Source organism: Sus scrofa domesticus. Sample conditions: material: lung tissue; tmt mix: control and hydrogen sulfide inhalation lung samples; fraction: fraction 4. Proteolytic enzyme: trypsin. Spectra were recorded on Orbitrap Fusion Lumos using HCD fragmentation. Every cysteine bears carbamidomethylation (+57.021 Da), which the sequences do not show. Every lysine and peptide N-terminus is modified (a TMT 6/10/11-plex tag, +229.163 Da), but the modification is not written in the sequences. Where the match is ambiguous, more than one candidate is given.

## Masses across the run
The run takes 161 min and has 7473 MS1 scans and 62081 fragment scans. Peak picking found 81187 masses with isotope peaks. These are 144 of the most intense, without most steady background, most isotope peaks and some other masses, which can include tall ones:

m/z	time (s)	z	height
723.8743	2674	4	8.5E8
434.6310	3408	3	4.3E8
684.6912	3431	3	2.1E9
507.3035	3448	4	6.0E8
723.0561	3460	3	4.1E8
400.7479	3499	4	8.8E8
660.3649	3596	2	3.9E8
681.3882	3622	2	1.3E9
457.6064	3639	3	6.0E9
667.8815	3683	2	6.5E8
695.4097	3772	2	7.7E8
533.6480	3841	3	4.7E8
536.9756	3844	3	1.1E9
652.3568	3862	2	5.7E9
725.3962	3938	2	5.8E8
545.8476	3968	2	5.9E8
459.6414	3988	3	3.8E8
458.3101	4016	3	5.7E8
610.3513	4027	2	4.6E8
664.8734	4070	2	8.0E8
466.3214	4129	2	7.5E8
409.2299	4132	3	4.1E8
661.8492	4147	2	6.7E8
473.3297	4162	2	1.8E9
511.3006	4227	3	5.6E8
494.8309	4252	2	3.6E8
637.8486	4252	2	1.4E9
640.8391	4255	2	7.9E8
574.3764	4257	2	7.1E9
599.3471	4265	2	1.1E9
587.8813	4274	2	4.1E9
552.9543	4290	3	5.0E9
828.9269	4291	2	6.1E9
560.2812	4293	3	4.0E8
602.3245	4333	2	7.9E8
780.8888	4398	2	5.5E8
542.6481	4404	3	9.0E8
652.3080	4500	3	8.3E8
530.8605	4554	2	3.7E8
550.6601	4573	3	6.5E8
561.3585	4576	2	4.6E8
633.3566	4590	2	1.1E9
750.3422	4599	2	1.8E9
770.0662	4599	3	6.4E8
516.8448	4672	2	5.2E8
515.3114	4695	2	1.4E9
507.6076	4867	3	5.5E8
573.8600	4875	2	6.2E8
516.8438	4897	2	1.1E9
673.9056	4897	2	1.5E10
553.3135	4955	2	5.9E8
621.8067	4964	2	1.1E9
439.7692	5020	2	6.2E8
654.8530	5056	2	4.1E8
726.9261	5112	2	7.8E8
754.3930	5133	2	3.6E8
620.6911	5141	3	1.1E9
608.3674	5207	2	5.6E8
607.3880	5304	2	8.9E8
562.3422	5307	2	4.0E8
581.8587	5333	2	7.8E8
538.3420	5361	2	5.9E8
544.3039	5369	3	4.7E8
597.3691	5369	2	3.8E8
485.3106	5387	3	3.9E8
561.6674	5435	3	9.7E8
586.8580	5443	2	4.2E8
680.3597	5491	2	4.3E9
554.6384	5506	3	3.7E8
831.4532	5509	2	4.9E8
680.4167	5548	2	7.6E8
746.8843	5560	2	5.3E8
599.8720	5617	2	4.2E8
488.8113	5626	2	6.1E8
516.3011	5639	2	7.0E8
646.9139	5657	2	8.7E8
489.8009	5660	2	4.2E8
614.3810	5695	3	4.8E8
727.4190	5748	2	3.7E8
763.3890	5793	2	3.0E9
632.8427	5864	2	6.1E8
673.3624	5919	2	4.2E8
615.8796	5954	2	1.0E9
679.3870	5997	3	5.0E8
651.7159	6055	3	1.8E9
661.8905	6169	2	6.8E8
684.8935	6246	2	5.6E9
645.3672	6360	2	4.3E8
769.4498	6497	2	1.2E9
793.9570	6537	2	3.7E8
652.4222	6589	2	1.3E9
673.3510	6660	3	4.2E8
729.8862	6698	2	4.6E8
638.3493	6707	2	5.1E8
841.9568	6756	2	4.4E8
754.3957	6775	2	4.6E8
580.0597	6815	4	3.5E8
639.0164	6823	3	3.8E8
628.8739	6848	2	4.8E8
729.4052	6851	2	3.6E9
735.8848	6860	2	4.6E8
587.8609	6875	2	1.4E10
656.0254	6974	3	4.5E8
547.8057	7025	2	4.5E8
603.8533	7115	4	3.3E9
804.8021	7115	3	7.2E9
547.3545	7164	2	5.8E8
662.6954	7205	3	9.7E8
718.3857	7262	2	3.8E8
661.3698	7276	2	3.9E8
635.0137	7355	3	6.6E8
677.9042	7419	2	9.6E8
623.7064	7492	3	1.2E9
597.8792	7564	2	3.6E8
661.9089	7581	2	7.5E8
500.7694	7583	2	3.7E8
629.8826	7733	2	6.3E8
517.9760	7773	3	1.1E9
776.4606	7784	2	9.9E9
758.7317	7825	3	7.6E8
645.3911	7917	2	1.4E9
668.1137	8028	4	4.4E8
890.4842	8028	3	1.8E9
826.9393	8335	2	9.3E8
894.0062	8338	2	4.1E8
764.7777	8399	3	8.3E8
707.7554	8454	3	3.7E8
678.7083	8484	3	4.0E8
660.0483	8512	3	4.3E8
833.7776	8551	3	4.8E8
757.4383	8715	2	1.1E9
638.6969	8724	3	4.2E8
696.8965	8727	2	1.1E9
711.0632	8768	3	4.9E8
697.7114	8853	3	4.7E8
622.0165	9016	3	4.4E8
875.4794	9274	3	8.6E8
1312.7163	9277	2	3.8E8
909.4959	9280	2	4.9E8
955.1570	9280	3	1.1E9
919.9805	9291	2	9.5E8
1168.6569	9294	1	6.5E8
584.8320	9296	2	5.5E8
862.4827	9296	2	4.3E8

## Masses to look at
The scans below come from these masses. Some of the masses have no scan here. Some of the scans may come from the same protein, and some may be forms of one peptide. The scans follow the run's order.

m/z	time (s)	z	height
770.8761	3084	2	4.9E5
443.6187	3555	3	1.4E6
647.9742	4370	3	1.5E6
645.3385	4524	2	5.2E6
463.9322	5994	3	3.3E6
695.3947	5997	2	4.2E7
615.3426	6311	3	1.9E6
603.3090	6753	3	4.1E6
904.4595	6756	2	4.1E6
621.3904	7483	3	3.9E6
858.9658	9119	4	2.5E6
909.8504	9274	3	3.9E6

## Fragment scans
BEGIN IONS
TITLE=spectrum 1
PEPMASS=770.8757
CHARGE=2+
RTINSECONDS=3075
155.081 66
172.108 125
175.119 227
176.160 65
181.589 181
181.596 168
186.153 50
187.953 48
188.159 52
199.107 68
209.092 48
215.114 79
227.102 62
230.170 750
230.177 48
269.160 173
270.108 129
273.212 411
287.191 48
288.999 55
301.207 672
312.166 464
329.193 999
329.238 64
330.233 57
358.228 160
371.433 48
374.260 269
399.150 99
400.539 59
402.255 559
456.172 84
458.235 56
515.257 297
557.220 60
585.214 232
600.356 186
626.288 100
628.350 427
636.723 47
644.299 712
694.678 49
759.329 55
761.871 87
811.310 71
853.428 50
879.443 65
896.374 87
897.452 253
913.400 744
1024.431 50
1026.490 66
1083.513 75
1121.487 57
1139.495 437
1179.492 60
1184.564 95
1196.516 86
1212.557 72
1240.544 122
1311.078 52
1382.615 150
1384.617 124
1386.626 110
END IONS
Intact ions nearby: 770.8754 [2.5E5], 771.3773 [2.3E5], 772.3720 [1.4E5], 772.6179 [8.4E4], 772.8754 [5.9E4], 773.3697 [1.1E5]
Candidates:
- ATPEPGDEGEPGR | high, 99%
Peaks accounted for:
155.081  internal PG
175.119  y1
199.107  internal TP
209.092  internal PE-H2O
215.114  y2-NH3
227.102  internal PE
230.170  cleaved tag
270.108  internal PGD
273.212  a1
301.207  b1
312.166  y3-NH3
329.193  y3
374.260  a2
399.150  internal EPGD
402.255  b2
456.172  internal PGDEG
458.235  y4
515.257  y5
585.214  internal PGDEGE
600.356  a4
626.288  y6-H2O
628.350  b4
644.299  y6
759.329  y7
761.871  p-H2O^2+
879.443  b7-H2O
896.374  y9-NH3
897.452  b7
913.400  y9
1024.431  y10-H2O
1026.490  b8
1083.513  b9
1121.487  y11-H2O
1139.495  y11
1184.564  a10
1212.557  b10
1240.544  y12

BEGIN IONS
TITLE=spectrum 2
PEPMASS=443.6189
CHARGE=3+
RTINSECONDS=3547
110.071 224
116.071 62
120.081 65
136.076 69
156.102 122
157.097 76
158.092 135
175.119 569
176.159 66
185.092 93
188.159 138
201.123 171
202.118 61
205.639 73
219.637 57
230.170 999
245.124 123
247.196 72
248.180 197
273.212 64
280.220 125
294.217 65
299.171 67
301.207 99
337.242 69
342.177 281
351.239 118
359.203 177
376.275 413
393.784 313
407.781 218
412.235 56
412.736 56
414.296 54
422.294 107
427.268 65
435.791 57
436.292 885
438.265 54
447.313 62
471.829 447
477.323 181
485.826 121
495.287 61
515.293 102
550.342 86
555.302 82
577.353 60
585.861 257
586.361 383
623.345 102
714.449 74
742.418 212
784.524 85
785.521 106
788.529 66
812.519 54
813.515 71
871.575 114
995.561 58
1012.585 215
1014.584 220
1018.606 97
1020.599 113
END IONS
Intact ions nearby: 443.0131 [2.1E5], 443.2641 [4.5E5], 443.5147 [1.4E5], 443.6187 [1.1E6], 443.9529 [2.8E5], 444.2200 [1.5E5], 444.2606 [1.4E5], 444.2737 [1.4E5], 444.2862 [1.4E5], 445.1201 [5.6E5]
Candidates:
- KGGLGVPSR | high, 99%
Peaks accounted for:
158.092  y1-NH3
175.119  y1
230.170  cleaved tag
245.124  y2-NH3
294.217  b1^2+
342.177  y3-NH3
351.239  b3^2+
359.203  y3
407.781  b4^2+
436.292  b5^2+
485.826  b6^2+
515.293  y5
742.418  y8
871.575  b5

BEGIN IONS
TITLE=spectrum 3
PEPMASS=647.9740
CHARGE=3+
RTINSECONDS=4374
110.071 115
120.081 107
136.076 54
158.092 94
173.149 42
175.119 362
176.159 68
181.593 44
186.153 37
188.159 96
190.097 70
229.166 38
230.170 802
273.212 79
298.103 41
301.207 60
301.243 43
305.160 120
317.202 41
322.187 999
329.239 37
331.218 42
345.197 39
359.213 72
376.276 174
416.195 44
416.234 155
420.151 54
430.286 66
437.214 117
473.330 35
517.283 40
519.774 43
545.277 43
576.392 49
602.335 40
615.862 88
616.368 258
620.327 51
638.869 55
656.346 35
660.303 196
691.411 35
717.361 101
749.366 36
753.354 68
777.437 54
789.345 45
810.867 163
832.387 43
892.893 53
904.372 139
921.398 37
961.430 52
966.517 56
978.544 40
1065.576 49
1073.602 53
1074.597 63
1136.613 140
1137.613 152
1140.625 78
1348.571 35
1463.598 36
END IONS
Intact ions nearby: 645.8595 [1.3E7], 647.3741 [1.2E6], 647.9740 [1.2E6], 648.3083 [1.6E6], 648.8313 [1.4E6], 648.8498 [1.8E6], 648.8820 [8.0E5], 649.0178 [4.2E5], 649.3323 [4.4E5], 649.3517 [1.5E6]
Candidates:
- ADEDEDKEDDFR | high, 99%
Peaks accounted for:
120.081  imm(F)
158.092  y1-NH3
175.119  y1
230.170  cleaved tag
273.212  a1
301.207  b1
305.160  y2-NH3
322.187  y2
416.234  b2
437.214  y3
517.283  a3
519.774  y6^2+
545.277  b3
602.335  internal EDK
660.303  b4
717.361  internal DEDK
753.354  b9^2+
789.345  b5
810.867  b10^2+
904.372  b6

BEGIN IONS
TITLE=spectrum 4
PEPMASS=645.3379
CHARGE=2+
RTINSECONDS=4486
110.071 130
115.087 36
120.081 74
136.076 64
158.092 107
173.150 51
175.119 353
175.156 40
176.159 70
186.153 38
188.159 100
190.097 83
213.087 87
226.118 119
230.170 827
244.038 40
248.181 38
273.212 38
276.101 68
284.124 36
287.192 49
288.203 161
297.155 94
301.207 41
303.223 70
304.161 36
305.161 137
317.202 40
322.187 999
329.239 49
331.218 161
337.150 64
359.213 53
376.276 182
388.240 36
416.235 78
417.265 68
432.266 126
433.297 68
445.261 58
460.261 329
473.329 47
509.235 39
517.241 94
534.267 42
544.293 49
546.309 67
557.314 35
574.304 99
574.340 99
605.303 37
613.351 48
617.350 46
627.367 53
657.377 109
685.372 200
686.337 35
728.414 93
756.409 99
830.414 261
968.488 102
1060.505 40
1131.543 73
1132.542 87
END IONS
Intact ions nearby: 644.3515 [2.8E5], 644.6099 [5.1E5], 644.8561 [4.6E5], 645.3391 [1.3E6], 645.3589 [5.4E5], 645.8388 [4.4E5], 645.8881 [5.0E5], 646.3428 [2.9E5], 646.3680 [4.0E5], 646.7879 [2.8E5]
Candidates:
- TEPQAPDFR | high, 99%
Peaks accounted for:
120.081  imm(F)
158.092  y1-NH3
175.119  y1
213.087  internal PD
226.118  internal PQ
230.170  cleaved tag
284.124  internal APD
297.155  internal PQA
303.223  a1
305.161  y2-NH3
322.187  y2
331.218  b1
432.266  a2
460.261  b2
509.235  internal PQAPD
517.241  y4-NH3
534.267  y4
557.314  b3
605.303  y5
657.377  a4
685.372  b4
728.414  a5
756.409  b5
830.414  y7
968.488  b7

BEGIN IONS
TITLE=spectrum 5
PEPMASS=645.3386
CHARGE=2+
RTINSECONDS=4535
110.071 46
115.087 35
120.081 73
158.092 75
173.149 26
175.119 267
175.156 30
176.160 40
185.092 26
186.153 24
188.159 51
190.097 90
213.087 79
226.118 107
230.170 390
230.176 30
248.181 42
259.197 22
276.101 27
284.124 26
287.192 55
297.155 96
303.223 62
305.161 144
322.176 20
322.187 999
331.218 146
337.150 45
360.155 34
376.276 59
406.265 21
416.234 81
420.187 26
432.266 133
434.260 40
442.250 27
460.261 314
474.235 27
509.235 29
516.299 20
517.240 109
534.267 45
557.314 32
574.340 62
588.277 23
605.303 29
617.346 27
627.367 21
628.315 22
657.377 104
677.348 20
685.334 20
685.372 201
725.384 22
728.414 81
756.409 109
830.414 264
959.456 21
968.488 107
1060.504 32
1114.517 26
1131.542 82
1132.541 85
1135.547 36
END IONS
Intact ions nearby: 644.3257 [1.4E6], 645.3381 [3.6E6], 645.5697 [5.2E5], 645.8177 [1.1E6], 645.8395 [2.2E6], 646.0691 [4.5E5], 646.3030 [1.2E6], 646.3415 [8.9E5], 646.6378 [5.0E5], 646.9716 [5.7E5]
Same precursor as scan 4. Recurring here: that scan's b4, b5, b7, y1, y2, y4, y5 and y7.
Candidates:
- TEPQAPDFR | high, 99%
Peaks accounted for:
120.081  imm(F)
158.092  y1-NH3
175.119  y1
185.092  internal PD-CO
213.087  internal PD
226.118  internal PQ
230.170  cleaved tag
284.124  internal APD
297.155  internal PQA
303.223  a1
305.161  y2-NH3
322.187  y2
331.218  b1
360.155  internal PDF
420.187  y3-NH3
432.266  a2
442.250  b2-H2O
460.261  b2
509.235  internal PQAPD
517.240  y4-NH3
534.267  y4
557.314  b3
588.277  y5-NH3
605.303  y5
657.377  a4
685.372  b4
728.414  a5
756.409  b5
830.414  y7
959.456  y8
968.488  b7

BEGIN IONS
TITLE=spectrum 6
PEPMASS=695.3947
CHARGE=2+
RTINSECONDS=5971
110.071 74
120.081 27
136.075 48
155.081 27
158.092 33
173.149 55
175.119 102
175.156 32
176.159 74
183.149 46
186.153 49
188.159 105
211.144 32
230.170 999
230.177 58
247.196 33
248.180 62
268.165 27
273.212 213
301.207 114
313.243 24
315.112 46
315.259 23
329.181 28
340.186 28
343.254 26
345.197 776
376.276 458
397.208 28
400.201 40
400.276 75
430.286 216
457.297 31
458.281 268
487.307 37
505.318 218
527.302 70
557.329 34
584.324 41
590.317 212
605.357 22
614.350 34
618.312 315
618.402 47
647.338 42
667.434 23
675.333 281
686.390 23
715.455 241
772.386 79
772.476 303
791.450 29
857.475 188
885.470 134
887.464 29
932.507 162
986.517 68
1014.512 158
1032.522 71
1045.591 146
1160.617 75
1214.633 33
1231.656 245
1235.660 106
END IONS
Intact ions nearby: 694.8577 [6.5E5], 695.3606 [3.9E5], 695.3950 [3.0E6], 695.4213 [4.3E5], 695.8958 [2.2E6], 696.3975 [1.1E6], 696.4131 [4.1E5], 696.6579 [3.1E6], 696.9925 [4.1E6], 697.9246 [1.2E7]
Candidates:
- DLCGPLEK | high, 99%
Peaks accounted for:
155.081  internal GP
183.149  internal PL-CO
211.144  internal PL
230.170  cleaved tag
268.165  internal GPL
315.112  internal CGP
340.186  internal PLE
345.197  b1
376.276  y1
397.208  internal GPLE
430.286  a2
458.281  b2
487.307  y2-H2O
505.318  y2
590.317  a3
618.312  b3
618.402  y3
647.338  a4
675.333  b4
686.390  p-H2O^2+
715.455  y4
772.386  b5
772.476  y5
857.475  a6
885.470  b6
932.507  y6
986.517  a7
1014.512  b7
1045.591  y7

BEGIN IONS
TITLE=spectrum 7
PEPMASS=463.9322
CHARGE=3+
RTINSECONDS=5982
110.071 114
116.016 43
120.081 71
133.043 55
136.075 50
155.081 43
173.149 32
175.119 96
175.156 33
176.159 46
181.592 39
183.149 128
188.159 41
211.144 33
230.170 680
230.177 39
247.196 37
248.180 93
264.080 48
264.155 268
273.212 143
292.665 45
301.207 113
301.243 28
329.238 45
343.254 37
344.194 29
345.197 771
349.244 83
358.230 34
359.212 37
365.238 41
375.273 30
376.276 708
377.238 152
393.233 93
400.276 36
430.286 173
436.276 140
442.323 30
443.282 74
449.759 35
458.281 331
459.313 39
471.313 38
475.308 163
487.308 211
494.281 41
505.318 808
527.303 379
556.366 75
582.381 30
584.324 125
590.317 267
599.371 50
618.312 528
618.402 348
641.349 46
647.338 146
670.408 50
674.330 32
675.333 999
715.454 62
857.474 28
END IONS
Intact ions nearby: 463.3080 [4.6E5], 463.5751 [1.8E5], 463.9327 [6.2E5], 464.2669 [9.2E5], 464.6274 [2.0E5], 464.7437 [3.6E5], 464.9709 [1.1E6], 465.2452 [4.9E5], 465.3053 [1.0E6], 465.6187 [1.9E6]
The same neutral mass as scan 6, in a different charge state and at about the same time. Recurring here: scan 6's b1, b2, b3, b4, y1, y2, y3 and y4.
Candidates:
- DLCGPLEK | high, 99%
Peaks accounted for:
133.043  imm(C(cam))
155.081  internal GP
183.149  internal PL-CO
211.144  internal PL
230.170  cleaved tag
345.197  b1
358.230  y4^2+
376.276  y1
430.286  a2
458.281  b2
487.308  y2-H2O
505.318  y2
590.317  a3
618.312  b3
618.402  y3
647.338  a4
675.333  b4
715.454  y4

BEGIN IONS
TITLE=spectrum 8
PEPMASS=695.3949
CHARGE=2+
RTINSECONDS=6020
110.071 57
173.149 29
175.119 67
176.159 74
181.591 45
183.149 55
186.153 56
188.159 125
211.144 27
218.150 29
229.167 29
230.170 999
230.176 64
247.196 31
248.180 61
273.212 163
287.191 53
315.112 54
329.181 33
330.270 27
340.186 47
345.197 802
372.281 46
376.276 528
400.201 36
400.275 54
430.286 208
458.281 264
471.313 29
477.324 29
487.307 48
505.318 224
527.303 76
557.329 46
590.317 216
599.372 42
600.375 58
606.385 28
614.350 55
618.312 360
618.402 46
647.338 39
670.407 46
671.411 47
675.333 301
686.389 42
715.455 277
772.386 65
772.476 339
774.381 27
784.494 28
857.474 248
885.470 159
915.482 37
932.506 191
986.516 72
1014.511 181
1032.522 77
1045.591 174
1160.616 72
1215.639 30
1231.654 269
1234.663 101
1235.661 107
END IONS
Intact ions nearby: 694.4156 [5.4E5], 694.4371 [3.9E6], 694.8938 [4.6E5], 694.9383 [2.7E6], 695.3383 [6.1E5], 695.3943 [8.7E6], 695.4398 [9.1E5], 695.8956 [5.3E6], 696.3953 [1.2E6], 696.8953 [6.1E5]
Same precursor as scan 6. Recurring here: that scan's b7, y1, y2, y3, y4, y5, y6 and y7.
Candidates:
- DLCGPLEK | high, 99%
Peaks accounted for:
183.149  internal PL-CO
211.144  internal PL
230.170  cleaved tag
315.112  internal CGP
340.186  internal PLE
345.197  b1
376.276  y1
430.286  a2
458.281  b2
487.307  y2-H2O
505.318  y2
590.317  a3
618.312  b3
618.402  y3
647.338  a4
675.333  b4
686.389  p-H2O^2+
715.455  y4
772.386  b5
772.476  y5
857.474  a6
885.470  b6
915.482  y6-NH3
932.506  y6
986.516  a7
1014.511  b7
1045.591  y7

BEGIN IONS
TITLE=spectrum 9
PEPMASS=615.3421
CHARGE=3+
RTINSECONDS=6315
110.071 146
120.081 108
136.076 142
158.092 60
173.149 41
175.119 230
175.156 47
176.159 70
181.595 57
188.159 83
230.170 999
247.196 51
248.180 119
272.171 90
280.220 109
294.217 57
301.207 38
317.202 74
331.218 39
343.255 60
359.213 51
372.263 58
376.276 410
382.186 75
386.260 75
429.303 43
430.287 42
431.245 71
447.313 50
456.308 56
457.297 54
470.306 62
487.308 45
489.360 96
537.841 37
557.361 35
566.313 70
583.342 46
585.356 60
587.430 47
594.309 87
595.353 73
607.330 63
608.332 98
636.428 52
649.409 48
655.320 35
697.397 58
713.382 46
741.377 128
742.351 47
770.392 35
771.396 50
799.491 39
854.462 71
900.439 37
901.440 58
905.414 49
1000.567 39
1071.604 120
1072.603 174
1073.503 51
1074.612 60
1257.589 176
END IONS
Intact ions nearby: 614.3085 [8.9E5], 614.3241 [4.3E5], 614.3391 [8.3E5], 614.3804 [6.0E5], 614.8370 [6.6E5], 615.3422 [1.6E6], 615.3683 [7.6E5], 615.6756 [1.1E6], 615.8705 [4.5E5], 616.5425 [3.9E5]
Candidates:
- KPSPAYSFGFER | high, 99%
Peaks accounted for:
120.081  imm(F)
136.076  imm(Y)
158.092  y1-NH3
175.119  y1
230.170  cleaved tag
294.217  b1^2+
386.260  b3^2+
470.306  b5^2+
587.430  b1
595.353  b7^2+
655.320  y5
697.397  b9^2+
742.351  y6
905.414  y7
1073.503  y9
1257.589  y11

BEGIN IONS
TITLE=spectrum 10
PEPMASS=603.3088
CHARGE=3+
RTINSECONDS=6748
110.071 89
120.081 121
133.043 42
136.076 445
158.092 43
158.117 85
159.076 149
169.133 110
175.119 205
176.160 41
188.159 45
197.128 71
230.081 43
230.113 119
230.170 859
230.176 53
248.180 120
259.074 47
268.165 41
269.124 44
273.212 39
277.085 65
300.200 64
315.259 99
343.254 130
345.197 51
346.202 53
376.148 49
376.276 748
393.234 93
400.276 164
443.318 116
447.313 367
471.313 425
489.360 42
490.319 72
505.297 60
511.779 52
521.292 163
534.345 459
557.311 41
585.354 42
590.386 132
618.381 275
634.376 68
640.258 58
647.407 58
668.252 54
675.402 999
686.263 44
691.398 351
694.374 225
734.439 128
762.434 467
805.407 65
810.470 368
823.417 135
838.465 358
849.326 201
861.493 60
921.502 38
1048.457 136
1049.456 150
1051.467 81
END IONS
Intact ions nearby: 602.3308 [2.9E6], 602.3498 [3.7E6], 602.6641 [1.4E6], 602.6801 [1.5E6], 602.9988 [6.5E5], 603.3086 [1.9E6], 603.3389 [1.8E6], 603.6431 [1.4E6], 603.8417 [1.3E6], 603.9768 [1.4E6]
Candidates:
- IGAFGYM(ox)ECSAK | high, 99%
Peaks accounted for:
120.081  imm(F)
133.043  imm(C(cam))
136.076  imm(Y)
159.076  internal SA
230.170  cleaved tag
259.074  internal M(ox)E-H2O
277.085  internal M(ox)E
315.259  a1
343.254  b1
376.276  y1
400.276  b2
443.318  a3
447.313  y2
471.313  b3
534.345  y3
590.386  a4
618.381  b4
647.407  a5
675.402  b5
694.374  y4
805.407  y5-H2O
810.470  a6
823.417  y5
838.465  b6
921.502  b7-CH4SO

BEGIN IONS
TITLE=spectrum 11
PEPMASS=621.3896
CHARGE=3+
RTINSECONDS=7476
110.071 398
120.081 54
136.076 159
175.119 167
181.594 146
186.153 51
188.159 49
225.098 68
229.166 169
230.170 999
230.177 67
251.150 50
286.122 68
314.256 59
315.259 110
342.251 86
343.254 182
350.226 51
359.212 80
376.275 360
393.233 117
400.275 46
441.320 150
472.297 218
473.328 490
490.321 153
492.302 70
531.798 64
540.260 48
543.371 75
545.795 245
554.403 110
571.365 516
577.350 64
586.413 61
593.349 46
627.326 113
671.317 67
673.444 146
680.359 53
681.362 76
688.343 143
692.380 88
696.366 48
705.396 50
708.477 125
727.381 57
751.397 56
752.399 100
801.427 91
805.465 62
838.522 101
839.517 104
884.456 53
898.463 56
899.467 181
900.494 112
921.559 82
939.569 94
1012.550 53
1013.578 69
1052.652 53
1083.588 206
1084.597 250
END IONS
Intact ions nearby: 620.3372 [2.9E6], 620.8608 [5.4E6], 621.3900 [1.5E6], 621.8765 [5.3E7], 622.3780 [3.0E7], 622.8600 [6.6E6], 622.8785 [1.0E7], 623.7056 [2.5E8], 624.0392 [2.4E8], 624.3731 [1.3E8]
Candidates:
- ELVPLGTLHSLPK | high, 99%
Peaks accounted for:
110.071  imm(H)
230.170  cleaved tag
359.212  b1
376.275  y1
472.297  b2
473.328  y2
543.371  a3
571.365  b3
586.413  y3
673.444  y4
838.522  b6
921.559  b7-H2O
939.569  b7
1052.652  b8

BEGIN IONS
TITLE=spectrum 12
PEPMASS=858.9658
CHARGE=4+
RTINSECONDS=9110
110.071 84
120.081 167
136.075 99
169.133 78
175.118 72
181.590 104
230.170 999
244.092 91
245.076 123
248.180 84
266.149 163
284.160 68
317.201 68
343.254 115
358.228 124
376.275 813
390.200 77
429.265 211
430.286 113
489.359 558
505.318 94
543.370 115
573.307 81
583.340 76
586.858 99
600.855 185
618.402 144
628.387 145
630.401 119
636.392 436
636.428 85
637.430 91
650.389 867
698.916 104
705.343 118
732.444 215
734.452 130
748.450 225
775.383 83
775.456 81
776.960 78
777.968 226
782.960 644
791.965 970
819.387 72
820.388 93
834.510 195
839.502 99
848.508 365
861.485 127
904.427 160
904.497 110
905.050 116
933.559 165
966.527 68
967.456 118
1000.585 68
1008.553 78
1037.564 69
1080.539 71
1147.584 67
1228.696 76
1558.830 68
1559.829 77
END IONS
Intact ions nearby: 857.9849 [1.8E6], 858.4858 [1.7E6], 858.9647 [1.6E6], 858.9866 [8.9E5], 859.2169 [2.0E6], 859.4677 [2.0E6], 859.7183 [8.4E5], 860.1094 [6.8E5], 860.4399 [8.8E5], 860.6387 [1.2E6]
Candidates:
- GAAPGPPRPGLVPVSIIGAEDEDFENELK | high, 99%
Peaks accounted for:
120.081  imm(F)
230.170  cleaved tag
244.092  internal EN
245.076  internal ED
266.149  internal PVS-H2O
284.160  internal PVS
358.228  b2
376.275  y1
429.265  b3
489.359  y2
583.340  b5
600.855  b11^2+
618.402  y3
650.389  b12^2+
698.916  b13^2+
732.444  y4
748.450  b14^2+
782.960  b15-H2O^2+
791.965  b15^2+
839.502  b16-H2O^2+
848.508  b16^2+
861.485  y5
905.050  b17^2+
1008.553  y6

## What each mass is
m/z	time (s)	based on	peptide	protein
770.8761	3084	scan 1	ATPEPGDEGEPGR	ARHGEF1
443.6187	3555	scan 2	KGGLGVPSR	ARHGEF1
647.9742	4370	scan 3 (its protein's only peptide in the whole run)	ADEDEDKEDDFR	ZDHHC8 (rests on one peptide)
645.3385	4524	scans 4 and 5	TEPQAPDFR	ARHGEF1
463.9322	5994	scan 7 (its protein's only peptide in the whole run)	DLCGPLEK	Alpha-1-acid glycoprotein (A0A480W4S2) (rests on one peptide)
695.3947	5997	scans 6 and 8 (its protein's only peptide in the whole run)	DLCGPLEK	Alpha-1-acid glycoprotein (A0A480W4S2) (rests on one peptide)
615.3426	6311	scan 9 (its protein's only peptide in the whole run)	KPSPAYSFGFER	SLC30A6 (rests on one peptide)
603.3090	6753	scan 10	IGAFGYM(ox)ECSAK	RHOA
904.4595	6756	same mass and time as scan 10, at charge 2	IGAFGYM(ox)ECSAK	RHOA
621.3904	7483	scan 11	ELVPLGTLHSLPK	ARHGEF1
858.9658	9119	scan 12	GAAPGPPRPGLVPVSIIGAEDEDFENELK	ARHGEF1
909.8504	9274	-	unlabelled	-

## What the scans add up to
- Scans 1, 2, 4, 5, 11 and 12: 5 peptides of Rho guanine nucleotide exchange factor 1 (ARHGEF1, A0A4X1SG16). These scans cover residues 218-246, 487-495, 512-520, 643-655 and 670-682 of its 1181 residues.